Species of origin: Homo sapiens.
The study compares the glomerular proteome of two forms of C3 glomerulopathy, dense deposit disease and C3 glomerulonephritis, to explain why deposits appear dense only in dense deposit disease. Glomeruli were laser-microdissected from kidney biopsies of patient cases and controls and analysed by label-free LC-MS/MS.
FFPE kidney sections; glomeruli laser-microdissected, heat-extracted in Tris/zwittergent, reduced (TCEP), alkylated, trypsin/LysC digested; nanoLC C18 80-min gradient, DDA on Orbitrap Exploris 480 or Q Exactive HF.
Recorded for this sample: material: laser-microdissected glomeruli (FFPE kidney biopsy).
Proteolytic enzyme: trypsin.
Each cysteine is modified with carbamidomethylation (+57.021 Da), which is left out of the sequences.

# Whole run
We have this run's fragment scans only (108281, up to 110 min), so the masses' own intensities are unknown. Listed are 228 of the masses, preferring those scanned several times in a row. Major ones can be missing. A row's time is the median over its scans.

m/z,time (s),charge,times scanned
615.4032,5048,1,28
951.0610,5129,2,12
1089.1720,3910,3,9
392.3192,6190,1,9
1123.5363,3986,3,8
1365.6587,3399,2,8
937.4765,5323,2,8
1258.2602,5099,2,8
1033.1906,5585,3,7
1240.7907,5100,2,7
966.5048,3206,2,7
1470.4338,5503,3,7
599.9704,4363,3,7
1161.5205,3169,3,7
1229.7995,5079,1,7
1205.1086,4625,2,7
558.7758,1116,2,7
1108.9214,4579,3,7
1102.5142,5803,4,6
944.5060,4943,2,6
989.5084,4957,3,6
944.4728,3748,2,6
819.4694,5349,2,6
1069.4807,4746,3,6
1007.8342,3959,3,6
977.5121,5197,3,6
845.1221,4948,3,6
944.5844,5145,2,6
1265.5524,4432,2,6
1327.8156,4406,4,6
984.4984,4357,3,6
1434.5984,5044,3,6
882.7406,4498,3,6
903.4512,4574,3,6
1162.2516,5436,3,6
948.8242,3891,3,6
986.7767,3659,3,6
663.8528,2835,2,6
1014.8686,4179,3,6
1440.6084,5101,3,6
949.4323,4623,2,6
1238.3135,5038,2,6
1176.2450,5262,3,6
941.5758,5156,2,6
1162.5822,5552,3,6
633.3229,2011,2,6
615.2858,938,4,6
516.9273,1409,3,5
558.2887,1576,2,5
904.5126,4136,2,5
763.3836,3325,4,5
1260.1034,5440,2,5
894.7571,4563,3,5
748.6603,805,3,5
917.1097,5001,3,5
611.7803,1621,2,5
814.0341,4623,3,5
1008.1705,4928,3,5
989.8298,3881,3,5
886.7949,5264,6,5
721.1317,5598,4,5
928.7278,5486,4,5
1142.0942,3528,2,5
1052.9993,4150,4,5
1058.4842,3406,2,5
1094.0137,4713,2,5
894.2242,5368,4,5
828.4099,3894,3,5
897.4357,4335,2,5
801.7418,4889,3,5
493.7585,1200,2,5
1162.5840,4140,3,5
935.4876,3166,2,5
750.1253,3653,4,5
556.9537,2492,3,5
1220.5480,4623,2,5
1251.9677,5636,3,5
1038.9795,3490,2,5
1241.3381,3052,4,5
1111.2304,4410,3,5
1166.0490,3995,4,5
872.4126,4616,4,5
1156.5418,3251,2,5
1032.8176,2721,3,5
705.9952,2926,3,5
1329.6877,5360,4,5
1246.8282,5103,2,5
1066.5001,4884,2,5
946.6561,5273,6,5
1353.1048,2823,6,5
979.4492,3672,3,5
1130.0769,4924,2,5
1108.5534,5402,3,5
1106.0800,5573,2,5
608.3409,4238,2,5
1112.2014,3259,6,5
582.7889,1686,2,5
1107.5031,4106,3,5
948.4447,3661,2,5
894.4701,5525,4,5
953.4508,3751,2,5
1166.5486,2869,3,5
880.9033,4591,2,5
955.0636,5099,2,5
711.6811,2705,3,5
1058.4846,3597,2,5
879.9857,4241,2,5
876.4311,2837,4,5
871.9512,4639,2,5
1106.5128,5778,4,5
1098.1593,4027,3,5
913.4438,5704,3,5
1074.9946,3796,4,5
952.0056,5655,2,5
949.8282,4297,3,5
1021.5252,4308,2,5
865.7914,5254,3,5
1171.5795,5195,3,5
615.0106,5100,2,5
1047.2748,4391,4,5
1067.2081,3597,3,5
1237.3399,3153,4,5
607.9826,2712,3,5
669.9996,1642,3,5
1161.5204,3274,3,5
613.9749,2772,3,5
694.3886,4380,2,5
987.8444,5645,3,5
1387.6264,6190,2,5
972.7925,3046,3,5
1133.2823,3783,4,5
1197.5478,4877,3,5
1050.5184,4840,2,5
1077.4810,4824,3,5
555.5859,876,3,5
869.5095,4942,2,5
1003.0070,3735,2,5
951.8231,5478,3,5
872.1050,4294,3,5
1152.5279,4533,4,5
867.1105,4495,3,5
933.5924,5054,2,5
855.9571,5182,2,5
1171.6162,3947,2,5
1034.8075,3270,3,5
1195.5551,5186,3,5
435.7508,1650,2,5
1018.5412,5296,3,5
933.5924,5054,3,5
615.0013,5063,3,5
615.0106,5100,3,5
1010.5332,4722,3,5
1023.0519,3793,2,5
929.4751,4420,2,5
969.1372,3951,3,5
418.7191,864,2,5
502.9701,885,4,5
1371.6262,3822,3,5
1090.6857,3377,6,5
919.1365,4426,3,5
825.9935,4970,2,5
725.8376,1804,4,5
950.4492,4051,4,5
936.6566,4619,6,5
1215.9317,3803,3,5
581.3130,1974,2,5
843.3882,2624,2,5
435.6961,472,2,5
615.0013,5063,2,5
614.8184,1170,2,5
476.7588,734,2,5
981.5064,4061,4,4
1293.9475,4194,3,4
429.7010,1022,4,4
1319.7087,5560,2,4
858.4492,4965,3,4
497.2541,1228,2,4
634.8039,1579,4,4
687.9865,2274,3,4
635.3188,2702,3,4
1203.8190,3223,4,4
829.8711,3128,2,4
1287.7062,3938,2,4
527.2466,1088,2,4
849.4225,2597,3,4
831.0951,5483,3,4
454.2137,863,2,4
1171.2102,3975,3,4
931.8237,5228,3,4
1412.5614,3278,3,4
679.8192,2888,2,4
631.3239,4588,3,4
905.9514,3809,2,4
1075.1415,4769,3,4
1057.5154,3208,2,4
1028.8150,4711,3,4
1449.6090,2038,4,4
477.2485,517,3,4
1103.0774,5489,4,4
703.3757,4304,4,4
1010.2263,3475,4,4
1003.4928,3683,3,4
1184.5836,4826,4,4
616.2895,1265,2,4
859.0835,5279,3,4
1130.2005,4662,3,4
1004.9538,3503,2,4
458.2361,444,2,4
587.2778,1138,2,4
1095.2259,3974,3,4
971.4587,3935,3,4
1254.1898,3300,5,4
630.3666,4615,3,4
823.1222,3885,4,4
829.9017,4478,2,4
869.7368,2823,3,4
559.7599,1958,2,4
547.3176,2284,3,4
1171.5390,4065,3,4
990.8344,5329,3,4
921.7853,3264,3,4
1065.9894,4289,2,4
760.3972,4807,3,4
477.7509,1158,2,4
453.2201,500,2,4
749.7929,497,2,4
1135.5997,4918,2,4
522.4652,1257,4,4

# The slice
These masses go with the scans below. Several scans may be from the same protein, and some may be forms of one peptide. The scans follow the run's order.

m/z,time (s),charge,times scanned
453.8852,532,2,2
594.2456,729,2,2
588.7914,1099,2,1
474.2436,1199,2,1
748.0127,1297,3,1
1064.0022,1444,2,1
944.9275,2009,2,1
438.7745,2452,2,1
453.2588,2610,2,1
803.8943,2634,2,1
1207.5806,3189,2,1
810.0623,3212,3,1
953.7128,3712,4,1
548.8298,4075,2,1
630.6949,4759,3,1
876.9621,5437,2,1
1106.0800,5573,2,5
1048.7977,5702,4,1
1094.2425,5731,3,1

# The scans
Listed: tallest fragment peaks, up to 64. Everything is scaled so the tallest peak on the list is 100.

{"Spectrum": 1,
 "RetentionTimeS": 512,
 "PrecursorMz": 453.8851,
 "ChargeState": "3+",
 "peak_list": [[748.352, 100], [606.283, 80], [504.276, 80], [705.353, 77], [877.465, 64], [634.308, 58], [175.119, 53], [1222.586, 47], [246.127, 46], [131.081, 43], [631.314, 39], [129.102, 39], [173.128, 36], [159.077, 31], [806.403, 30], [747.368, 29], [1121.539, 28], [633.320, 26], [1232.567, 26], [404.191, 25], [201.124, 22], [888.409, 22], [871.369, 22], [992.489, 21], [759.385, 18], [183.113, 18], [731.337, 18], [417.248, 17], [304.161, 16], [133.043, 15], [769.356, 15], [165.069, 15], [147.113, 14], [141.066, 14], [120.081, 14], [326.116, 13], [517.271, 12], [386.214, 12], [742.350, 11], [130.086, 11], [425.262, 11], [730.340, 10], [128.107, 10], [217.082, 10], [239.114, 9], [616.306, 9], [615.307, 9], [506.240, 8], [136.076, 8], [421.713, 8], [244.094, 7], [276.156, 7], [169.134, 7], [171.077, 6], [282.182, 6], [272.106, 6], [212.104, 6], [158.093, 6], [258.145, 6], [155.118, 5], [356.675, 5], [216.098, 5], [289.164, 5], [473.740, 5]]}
Proposed peptide: HTEN(+0.98)TFSRPGGR (0.98)
Source protein: Caldesmon (CALD1, Q05682)
Fragment annotation:
175.12	y1
289.16	y3
386.21	y4
877.47	y8
992.49	y9
1121.54	y10
1222.59	y11
239.11	b2
158.09	y1-NH3
759.39	y7-NH3
120.08	Imm-F

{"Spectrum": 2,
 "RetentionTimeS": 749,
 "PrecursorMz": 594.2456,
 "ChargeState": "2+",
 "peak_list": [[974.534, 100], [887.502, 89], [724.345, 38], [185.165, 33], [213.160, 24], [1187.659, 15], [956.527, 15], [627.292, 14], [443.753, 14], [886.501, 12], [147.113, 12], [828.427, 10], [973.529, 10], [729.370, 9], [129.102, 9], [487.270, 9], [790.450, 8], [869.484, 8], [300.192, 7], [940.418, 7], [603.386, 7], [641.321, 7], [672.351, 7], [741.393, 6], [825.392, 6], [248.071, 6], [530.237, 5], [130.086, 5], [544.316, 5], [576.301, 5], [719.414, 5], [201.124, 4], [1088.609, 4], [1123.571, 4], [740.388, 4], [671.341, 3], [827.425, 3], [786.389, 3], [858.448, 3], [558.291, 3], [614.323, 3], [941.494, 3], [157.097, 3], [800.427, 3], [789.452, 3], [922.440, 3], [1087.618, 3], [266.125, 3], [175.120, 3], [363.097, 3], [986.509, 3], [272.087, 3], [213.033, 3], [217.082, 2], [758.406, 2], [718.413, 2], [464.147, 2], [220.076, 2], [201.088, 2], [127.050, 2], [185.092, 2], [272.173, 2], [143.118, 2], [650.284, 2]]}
Proposed peptide: none found

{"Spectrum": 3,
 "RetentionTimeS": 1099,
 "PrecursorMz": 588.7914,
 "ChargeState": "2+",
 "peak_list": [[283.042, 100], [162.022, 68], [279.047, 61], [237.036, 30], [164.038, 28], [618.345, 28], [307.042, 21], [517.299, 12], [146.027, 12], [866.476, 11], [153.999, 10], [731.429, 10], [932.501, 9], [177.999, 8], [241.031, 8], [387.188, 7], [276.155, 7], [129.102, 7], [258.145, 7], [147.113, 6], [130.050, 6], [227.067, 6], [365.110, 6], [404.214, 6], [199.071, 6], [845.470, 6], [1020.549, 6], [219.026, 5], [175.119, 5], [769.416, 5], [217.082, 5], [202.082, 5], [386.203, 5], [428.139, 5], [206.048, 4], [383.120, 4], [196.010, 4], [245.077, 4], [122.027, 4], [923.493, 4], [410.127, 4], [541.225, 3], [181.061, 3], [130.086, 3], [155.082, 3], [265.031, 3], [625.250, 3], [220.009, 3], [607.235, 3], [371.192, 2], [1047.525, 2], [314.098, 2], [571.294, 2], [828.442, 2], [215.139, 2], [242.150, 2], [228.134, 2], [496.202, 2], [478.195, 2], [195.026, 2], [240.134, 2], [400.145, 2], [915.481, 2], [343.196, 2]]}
Proposed peptide: EDSNLTLQEK (0.99)
Source protein: Ras GTPase-activating-like protein IQGAP1 (IQGAP1, P46940)
Fragment annotation:
147.11	y1
276.16	y2
404.21	y3
517.30	y4
618.35	y5
731.43	y6
845.47	y7
932.50	y8
1047.53	y9
245.08	b2
129.10	y1-H2O
130.09	y1-NH3
258.15	y2-H2O
386.20	y3-H2O
387.19	y3-NH3
828.44	y7-NH3
915.48	y8-NH3
227.07	b2-H2O
314.10	b3-H2O
428.14	b4-H2O
541.23	b5-H2O
217.08	a2
343.20	int(TLQ)
371.19	int(LQE)

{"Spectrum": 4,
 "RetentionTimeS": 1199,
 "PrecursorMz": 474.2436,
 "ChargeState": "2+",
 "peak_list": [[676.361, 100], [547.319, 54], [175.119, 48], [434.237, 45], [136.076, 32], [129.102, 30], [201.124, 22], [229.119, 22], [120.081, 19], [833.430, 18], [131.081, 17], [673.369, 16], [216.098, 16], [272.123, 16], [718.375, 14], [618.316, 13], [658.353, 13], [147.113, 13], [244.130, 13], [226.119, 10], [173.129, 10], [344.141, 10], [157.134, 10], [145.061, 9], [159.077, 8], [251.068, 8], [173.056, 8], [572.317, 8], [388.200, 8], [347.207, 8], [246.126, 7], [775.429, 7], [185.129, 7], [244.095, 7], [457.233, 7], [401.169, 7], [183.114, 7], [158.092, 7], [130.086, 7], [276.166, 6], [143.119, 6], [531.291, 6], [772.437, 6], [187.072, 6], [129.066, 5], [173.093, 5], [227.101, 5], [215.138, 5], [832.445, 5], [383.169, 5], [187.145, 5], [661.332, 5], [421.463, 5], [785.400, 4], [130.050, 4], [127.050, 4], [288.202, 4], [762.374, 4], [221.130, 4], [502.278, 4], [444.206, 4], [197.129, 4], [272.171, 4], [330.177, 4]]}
Proposed peptide: N(+0.98)GVELSATR (0.95)
Source protein: Neuroplastin (NPTN, Q9Y639)
Fragment annotation:
175.12	y1
276.17	y2
347.21	y3
434.24	y4
547.32	y5
676.36	y6
775.43	y7
832.45	y8
173.06	b2
272.12	b3
401.17	b4
158.09	y1-NH3
330.18	y3-NH3
658.35	y6-H2O
145.06	a2
244.13	a3
131.08	int(SA-CO)
159.08	int(SA)
173.09	int(AT)
173.13	int(LS-CO)
183.11	int(LS-H2O)
201.12	int(LS)
229.12	int(VE)

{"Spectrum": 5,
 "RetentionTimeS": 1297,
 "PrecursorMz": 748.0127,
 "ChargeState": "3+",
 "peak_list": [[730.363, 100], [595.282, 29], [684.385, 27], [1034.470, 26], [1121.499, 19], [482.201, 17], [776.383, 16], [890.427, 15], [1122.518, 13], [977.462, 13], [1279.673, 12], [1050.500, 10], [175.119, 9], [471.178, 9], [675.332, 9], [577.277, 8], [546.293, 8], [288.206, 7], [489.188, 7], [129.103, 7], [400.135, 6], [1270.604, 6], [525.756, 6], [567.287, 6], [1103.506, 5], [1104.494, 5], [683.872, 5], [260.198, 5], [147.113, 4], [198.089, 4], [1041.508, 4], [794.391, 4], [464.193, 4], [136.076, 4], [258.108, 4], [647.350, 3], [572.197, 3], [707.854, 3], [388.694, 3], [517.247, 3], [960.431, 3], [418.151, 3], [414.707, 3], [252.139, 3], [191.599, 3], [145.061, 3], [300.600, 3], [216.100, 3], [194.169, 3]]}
Proposed peptide: ESQHIPTAEGASGSNTEEEIR (0.99)
Source protein: KN motif and ankyrin repeat domain-containing protein 2 (KANK2, Q63ZY3)
Fragment annotation:
175.12	y1
288.21	y2
546.29	y4
675.33	y5
776.38	y6
388.69	y6++
890.43	y7
977.46	y8
1034.47	y9
1121.50	y10
482.20	b4
595.28	b5
1050.50	b10
525.76	b10++
960.43	y8-NH3
464.19	b4-H2O
577.28	b5-H2O
1103.51	b11-H2O
1104.49	b11-NH3
567.29	a5
145.06	int(SG)
198.09	int(SQ-H2O)
216.10	int(SQ)
258.11	int(AEG)
489.19	int(TEEE)

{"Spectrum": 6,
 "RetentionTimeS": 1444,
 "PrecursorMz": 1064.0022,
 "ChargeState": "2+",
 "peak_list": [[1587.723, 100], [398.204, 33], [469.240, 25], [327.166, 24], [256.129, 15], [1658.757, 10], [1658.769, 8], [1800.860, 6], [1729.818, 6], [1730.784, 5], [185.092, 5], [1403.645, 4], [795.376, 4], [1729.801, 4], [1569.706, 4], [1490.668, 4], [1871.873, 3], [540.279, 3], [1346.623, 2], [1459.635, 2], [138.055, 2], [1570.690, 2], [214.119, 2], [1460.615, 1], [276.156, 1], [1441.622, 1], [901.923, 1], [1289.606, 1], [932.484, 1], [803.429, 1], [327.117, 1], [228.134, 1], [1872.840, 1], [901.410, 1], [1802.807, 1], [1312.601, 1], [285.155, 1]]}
Proposed peptide: (+42.01)-AAAAAAAPSGGGGGGEEERLEEK (0.99)
Source protein: Isoform B of Methyl-CpG-binding protein 2 (MECP2, P51608-2)
Fragment annotation:
276.16	y2
803.43	y6
1289.61	y12
1346.62	y13
1403.65	y14
1490.67	y15
1587.72	y16
1658.76	y17
1729.80	y18
1800.86	y19
1871.87	y20
185.09	b2
256.13	b3
327.17	b4
398.20	b5
469.24	b6
540.28	b7
1569.71	y16-H2O
1570.69	y16-NH3
228.13	a3
214.12	int(AAA)
285.16	int(AAAA)

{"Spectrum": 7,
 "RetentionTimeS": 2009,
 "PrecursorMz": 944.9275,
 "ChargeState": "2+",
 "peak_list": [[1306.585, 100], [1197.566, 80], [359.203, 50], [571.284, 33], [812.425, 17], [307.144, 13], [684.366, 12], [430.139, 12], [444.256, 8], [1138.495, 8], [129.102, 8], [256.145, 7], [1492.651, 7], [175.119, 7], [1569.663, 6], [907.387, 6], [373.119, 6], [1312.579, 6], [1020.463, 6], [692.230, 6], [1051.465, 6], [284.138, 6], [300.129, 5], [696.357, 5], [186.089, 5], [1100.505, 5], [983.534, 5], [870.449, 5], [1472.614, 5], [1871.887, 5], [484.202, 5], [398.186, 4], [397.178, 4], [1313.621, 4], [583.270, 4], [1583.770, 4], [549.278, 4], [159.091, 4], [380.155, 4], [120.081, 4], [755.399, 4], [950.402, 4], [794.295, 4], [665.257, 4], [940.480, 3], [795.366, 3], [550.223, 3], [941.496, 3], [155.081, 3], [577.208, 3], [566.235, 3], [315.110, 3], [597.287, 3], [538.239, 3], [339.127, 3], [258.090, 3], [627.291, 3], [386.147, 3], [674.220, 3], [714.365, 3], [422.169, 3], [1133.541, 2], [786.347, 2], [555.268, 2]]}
Proposed peptide: ANNPWPASTSCCVPTAR (0.99)
Source protein: Inhibin beta E chain (INHBE, P58166)
Fragment annotation:
175.12	y1
444.26	y4
950.40	y8
1051.47	y9
1138.50	y10
1306.59	y12
1492.65	y13
795.37	y14++
186.09	b2
300.13	b3
397.18	b4
583.27	b5
786.35	y14-H2O++
380.16	b4-NH3
566.24	b5-NH3
555.27	a5
159.09	Imm-W
Probably mixed in: FDGPCDPCQGALPDPSR (2+), giving y3 359.20, y5 571.28, b5 577.21, y6 684.37, b6 692.23, y7 755.40, y8 812.43, y9 940.48, y11 1197.57, y13 1472.61

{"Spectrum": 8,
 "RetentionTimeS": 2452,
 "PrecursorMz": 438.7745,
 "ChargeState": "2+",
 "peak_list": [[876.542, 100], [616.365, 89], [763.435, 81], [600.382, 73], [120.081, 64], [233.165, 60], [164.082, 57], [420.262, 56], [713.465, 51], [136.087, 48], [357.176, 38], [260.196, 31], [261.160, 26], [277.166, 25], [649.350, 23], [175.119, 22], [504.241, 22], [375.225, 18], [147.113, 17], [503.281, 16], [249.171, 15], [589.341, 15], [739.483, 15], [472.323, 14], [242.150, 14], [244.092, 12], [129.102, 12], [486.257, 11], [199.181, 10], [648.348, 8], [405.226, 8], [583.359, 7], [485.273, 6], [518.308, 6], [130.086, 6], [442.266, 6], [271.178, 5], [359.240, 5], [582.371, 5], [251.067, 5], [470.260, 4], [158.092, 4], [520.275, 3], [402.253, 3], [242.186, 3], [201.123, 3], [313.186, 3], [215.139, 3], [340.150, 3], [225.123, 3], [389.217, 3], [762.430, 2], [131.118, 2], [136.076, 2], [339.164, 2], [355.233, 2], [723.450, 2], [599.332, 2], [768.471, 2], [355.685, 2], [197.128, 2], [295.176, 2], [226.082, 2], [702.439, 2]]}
Proposed peptide: VPHAILAR (0.85)
Source protein: Excitatory amino acid transporter 5 (SLC1A7, O00341)
Fragment annotation:
175.12	y1
359.24	y3
472.32	y4
197.13	b2
405.23	b4
518.31	b5
158.09	y1-NH3
876.54	p

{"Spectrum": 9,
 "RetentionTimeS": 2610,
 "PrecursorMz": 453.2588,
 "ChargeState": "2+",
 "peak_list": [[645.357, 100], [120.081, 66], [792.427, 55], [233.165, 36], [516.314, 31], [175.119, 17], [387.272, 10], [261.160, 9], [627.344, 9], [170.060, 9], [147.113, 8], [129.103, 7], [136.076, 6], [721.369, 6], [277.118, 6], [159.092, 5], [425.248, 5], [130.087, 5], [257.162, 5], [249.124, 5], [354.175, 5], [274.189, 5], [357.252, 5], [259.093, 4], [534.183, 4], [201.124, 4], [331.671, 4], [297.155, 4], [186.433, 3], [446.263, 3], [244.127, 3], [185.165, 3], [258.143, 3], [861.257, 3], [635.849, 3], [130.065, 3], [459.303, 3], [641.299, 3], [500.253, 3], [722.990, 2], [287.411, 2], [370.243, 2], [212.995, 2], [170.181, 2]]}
Proposed peptide: LFEELVR (0.98)
Source protein: a variant or close relative of Pyruvate kinase PKM (PKM, P14618)
Fragment annotation:
175.12	y1
274.19	y2
387.27	y3
516.31	y4
645.36	y5
792.43	y6
261.16	b2
257.16	y2-NH3
370.24	y3-NH3
627.34	y5-H2O
233.17	a2
249.12	int(FE-CO)
259.09	int(EE)
277.12	int(FE)
120.08	Imm-F

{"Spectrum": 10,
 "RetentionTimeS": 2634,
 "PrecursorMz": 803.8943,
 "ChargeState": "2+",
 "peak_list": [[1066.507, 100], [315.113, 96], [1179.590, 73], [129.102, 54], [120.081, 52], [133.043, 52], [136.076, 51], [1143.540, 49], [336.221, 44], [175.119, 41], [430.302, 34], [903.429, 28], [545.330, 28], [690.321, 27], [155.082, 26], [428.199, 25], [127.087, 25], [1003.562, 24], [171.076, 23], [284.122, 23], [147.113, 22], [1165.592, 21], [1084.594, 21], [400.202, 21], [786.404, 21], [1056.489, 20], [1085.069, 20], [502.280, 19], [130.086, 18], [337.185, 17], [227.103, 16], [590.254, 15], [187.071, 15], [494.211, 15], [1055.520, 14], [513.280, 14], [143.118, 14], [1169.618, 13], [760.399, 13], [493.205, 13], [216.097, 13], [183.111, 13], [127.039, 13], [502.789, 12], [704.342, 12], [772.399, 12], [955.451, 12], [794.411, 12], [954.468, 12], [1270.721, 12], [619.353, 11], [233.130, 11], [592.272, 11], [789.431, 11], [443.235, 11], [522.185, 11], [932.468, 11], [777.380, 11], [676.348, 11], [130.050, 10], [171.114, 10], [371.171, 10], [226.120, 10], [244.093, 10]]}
Proposed peptide: GPCIIYNEDN(+0.98)GIIK (0.98)
Source protein: Large ribosomal subunit protein uL4 (RPL4, P36578)
Fragment annotation:
147.11	y1
430.30	y4
545.33	y5
1066.51	y9
1179.59	y10
155.08	b2
315.11	b3
428.20	b4
704.34	b6
129.10	y1-H2O
130.09	y1-NH3
127.09	a2
400.20	a4
676.35	a6
522.19	int(YNED)
133.04	Imm-C(cam)
136.08	Imm-Y

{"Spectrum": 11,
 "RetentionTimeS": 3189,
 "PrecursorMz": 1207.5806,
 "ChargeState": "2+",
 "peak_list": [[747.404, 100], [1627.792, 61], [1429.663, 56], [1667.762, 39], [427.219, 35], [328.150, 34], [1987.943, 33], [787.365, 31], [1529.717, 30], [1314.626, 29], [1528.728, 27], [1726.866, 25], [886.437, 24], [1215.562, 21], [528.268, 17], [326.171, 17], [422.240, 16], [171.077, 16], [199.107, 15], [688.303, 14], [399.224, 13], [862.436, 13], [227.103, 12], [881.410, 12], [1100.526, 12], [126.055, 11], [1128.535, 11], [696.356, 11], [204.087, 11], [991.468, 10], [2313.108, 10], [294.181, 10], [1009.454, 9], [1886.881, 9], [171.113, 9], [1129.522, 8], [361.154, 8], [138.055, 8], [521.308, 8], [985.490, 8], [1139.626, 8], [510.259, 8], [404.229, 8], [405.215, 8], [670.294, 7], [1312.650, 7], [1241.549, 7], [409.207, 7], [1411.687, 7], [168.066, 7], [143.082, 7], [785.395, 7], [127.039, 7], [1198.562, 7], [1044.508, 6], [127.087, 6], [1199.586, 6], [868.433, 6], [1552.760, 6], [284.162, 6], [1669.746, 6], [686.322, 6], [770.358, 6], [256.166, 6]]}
Proposed peptide: TPEVTCVVVDVSHEDPEVQFK (0.99)
Source protein: Immunoglobulin heavy constant gamma 3 (IGHG3, P01860)
Fragment annotation:
294.18	y2
422.24	y3
521.31	y4
747.40	y6
862.44	y7
991.47	y8
1128.54	y9
1215.56	y10
1314.63	y11
1429.66	y12
1528.73	y13
1627.79	y14
1726.87	y15
1886.88	y16
1987.94	y17
2313.11	y20
199.11	b2
328.15	b3
427.22	b4
528.27	b5
688.30	b6
787.37	b7
886.44	b8
985.49	b9
1100.53	b10
1199.59	b11
1667.76	b15
404.23	y3-H2O
405.22	y3-NH3
409.21	b4-H2O
510.26	b5-H2O
670.29	b6-H2O
868.43	b8-H2O
171.11	a2
399.22	a4
1198.56	p-H2O++
227.10	int(PE)
326.17	int(PEV)
361.15	int(VTC)
686.32	int(PEVTCV)

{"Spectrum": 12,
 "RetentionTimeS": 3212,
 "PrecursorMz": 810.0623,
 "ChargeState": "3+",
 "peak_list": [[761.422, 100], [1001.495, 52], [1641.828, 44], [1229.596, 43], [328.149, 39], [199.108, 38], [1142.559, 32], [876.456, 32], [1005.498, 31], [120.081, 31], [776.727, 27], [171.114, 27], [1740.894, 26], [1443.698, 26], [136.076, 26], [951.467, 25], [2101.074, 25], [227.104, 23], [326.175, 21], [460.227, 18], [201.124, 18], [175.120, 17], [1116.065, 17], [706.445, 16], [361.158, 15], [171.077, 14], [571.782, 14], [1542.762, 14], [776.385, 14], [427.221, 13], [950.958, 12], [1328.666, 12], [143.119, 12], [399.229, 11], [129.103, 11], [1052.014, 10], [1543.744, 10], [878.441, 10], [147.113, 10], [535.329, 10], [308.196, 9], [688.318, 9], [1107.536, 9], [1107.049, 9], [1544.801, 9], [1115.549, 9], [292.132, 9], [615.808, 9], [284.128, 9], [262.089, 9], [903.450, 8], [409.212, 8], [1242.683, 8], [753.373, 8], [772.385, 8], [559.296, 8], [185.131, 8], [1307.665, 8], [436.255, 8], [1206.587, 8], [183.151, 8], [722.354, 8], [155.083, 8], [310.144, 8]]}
Proposed peptide: no reliable match

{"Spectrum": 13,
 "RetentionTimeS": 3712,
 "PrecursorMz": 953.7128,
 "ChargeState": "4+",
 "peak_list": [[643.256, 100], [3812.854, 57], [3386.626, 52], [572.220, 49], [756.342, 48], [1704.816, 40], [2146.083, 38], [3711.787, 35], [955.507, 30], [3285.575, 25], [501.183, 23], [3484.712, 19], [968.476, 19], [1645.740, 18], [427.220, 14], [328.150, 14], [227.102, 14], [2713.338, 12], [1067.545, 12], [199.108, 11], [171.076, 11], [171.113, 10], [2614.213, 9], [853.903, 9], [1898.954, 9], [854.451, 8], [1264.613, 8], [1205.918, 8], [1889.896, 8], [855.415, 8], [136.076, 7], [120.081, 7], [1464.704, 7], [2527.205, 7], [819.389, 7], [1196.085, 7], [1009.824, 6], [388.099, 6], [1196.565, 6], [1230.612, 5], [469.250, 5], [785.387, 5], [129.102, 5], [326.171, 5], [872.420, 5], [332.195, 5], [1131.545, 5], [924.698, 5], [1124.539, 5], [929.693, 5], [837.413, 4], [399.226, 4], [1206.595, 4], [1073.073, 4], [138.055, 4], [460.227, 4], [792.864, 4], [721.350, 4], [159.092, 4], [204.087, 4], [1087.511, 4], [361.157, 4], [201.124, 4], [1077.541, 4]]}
Relative to scan 11, the neutral mass is about 1397.68 Da heavier. Shared peaks include scan 11's b2, b3 and b4.
Proposed peptide: TPEVTCVVVDVSHEDPEVQFKWYVDGVEVHNAK (0.90)
Source protein: Immunoglobulin heavy constant gamma 3 (IGHG3, P01860)
Fragment annotation:
332.20	y3
469.25	y4
968.48	y9
1067.55	y10
1230.61	y11
3484.71	y30
199.11	b2
328.15	b3
427.22	b4
129.10	y1-H2O
201.12	y2-NH3
837.41	y14-H2O++
171.11	a2
399.23	a4
120.08	Imm-F
136.08	Imm-Y
159.09	Imm-W

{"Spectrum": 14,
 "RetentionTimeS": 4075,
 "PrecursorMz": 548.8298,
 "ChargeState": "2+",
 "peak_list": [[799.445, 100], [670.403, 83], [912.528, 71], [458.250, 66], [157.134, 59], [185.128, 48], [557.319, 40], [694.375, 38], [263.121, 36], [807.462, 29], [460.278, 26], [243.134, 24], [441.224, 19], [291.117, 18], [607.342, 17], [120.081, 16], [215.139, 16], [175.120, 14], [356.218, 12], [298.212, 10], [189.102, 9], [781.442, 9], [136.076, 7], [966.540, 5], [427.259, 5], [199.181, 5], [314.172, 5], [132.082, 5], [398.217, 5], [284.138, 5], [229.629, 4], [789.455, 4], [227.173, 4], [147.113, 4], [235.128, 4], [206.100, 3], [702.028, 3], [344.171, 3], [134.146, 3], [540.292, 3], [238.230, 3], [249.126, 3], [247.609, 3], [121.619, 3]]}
Proposed peptide: ALLELVPWR (0.99)
Source protein: Microtubule-actin cross-linking factor 1, isoforms 1/2/3/4/5 (MACF1, Q9UPN3) (or a close relative)
Fragment annotation:
175.12	y1
458.25	y3
557.32	y4
670.40	y5
799.45	y6
912.53	y7
185.13	b2
298.21	b3
427.26	b4
344.17	y2-NH3
441.22	y3-NH3
540.29	y4-NH3
781.44	y6-H2O
157.13	a2
199.18	int(LL-CO)
215.14	int(LE-CO)
227.17	int(LL)
243.13	int(LE)
284.14	int(PW)
356.22	int(LLE)

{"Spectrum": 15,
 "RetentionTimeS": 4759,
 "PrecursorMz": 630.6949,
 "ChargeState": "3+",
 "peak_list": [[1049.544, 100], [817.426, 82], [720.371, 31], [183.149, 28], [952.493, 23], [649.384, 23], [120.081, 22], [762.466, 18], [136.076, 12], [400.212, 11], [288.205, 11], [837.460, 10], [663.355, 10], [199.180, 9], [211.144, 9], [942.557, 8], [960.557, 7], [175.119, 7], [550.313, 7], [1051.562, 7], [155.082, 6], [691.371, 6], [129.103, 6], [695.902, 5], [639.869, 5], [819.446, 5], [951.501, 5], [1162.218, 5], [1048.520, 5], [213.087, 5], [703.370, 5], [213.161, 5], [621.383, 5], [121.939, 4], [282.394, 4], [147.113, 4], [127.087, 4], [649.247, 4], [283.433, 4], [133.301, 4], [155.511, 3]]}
Proposed peptide: unidentified

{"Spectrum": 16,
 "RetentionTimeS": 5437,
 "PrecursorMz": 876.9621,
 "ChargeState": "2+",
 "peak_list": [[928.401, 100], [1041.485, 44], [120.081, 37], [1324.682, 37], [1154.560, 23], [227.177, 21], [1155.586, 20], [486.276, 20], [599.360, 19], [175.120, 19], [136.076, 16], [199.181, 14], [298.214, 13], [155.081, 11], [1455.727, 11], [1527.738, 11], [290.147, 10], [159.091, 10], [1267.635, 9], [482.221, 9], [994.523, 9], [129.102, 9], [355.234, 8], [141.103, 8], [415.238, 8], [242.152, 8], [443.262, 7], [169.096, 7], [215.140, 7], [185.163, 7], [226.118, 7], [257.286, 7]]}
Proposed peptide: IIAMGLLLPFSDCFR (0.99)
Source protein: Formin-2 (FMN2, Q9NZ56)
Fragment annotation:
175.12	y1
482.22	y3
928.40	y7
1041.49	y8
1154.56	y9
1324.68	y11
1455.73	y12
227.18	b2
298.21	b3
486.28	b5
599.36	b6
199.18	a2
415.24	int(MGLL)
120.08	Imm-F

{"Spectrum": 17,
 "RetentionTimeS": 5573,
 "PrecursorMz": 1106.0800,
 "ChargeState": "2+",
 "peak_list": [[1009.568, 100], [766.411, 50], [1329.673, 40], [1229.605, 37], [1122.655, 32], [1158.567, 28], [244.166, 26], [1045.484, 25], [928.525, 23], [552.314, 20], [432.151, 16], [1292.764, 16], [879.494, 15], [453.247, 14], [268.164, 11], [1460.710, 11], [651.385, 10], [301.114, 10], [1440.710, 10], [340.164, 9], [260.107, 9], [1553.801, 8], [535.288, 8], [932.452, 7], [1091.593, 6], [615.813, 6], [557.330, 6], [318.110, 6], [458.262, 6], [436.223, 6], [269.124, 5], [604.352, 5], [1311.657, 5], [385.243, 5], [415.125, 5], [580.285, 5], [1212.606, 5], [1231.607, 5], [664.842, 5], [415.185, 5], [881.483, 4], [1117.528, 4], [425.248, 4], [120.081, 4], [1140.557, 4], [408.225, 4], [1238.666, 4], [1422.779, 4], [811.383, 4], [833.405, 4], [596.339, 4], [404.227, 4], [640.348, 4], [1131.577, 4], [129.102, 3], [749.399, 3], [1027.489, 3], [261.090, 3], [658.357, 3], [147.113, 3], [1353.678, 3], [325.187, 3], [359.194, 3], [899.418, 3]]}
Proposed peptide: ATLVCLISDFYPGAVTVAWK (0.90)
Source protein: Immunoglobulin lambda constant 2 (IGLC2, P0DOY2) (or a close relative)
Fragment annotation:
147.11	y1
404.23	y3
604.35	y5
928.53	y9
1091.59	y10
1238.67	y11
1353.68	y12
1440.71	y13
1553.80	y14
385.24	b4
658.36	b6
129.10	y1-H2O
268.16	b3-H2O
640.35	b6-H2O
120.08	Imm-F

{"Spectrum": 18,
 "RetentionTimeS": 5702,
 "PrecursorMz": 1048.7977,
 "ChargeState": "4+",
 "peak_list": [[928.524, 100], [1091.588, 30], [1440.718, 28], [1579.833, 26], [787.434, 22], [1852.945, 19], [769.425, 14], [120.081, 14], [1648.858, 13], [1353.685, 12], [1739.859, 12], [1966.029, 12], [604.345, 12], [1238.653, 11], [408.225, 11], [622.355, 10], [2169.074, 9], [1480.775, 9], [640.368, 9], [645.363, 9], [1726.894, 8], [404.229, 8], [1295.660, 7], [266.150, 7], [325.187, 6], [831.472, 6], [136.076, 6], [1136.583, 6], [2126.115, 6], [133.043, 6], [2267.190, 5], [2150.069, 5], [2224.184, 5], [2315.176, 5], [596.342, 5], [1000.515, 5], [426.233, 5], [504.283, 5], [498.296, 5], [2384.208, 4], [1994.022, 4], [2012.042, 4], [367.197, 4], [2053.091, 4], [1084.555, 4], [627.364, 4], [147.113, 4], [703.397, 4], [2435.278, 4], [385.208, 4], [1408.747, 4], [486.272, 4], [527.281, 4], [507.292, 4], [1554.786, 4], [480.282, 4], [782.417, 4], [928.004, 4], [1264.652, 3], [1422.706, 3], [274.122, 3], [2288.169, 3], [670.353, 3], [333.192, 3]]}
Proposed peptide: AAPSVTLFPPSSEELQANK(+14.02)ATLVCLISDFYPGAVTVAWK (0.20); AAPSVTLFPPSSE(+14.02)ELQANKATLVCLISDFYPGAVTVAWK (0.05); AAPSVTLFPPSSEE(+14.02)LQANKATLVCLISDFYPGAVTVAWK (0.05)
Source protein: Immunoglobulin lambda constant 2 (IGLC2, P0DOY2) (or a close relative), if the peptide is right
Fragment annotation (best match):
147.11	y1
333.19	y2
404.23	y3
604.35	y5
831.47	y8
928.52	y9
1091.59	y10
1238.65	y11
1353.69	y12
1440.72	y13
426.23	b5
527.28	b6
640.37	b7
787.43	b8
2267.19	b22
486.27	y4-NH3
1422.71	y13-H2O
408.23	b5-H2O
622.36	b7-H2O
769.43	b8-H2O
274.12	int(CL)
325.19	int(PGAV)
385.21	int(PSVT)
498.30	int(PSVTL)
645.36	int(PSVTLF)
120.08	Imm-F
133.04	Imm-C(cam)
136.08	Imm-Y

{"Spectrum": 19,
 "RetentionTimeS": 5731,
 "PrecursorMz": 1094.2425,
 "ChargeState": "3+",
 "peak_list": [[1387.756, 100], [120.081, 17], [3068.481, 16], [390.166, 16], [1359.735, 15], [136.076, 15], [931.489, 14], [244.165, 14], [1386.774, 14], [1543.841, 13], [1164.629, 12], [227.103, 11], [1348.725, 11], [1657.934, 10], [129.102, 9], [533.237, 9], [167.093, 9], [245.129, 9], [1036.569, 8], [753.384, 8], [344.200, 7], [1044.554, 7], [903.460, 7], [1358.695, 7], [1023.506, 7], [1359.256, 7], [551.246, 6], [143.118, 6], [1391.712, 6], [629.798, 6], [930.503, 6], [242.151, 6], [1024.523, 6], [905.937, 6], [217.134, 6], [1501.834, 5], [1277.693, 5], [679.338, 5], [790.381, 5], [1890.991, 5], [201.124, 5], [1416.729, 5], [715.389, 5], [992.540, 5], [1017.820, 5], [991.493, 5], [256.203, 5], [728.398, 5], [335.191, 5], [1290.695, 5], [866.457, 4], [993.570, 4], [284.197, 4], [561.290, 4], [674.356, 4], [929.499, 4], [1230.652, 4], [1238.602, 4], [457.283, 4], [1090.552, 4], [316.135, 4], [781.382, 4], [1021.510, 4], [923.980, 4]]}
Proposed peptide: SAASYALGSISVGNLPEYLPFVLQEITSQ(+0.98)PK (0.80)
Source protein: Cullin-associated NEDD8-dissociated protein 1 (CAND1, Q86VP6), if the peptide is right
Fragment annotation:
244.17	y2
561.29	y5
931.49	y8
1044.55	y9
1290.70	y11
1387.76	y12
551.25	b6
1391.71	b15
129.10	y1-H2O
533.24	b6-H2O
790.38	b9-H2O
903.46	b10-H2O
242.15	int(ALG)
390.17	int(PEY)
457.28	int(LPFV)
120.08	Imm-F
136.08	Imm-Y

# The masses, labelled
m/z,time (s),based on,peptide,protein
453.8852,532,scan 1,HTEN(+0.98)TFSRPGGR,CALD1
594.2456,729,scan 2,unassigned,-
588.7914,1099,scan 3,EDSNLTLQEK,IQGAP1
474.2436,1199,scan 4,N(+0.98)GVELSATR,NPTN
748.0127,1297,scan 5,ESQHIPTAEGASGSNTEEEIR,KANK2
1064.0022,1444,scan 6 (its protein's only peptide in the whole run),(+42.01)-AAAAAAAPSGGGGGGEEERLEEK,MECP2 (rests on one peptide)
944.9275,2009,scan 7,ANNPWPASTSCCVPTAR,INHBE
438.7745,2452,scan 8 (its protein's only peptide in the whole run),VPHAILAR,SLC1A7 (rests on one peptide)
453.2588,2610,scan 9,LFEELVR,a variant or close relative of PKM
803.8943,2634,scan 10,GPCIIYNEDN(+0.98)GIIK,RPL4
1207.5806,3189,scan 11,TPEVTCVVVDVSHEDPEVQFK,IGHG3
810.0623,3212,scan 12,unassigned,-
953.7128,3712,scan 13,TPEVTCVVVDVSHEDPEVQFKWYVDGVEVHNAK,IGHG3
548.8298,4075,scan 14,ALLELVPWR,MACF1 (or a close relative)
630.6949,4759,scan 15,unassigned,-
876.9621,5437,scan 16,IIAMGLLLPFSDCFR,FMN2
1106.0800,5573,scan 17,ATLVCLISDFYPGAVTVAWK,IGLC2 (or a close relative)
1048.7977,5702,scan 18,AAPSVTLFPPSSEELQANK(+14.02)ATLVCLISDFYPGAVTVAWK (only a guess),"IGLC2 (or a close relative), if the peptide is right"
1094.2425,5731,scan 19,SAASYALGSISVGNLPEYLPFVLQEITSQ(+0.98)PK (uncertain),"CAND1, if the peptide is right"

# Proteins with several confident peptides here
- Scans 11 and 13: 2 peptides of Immunoglobulin heavy constant gamma 3 (IGHG3, P01860). These scans cover residues 186-218 of its 446 residues.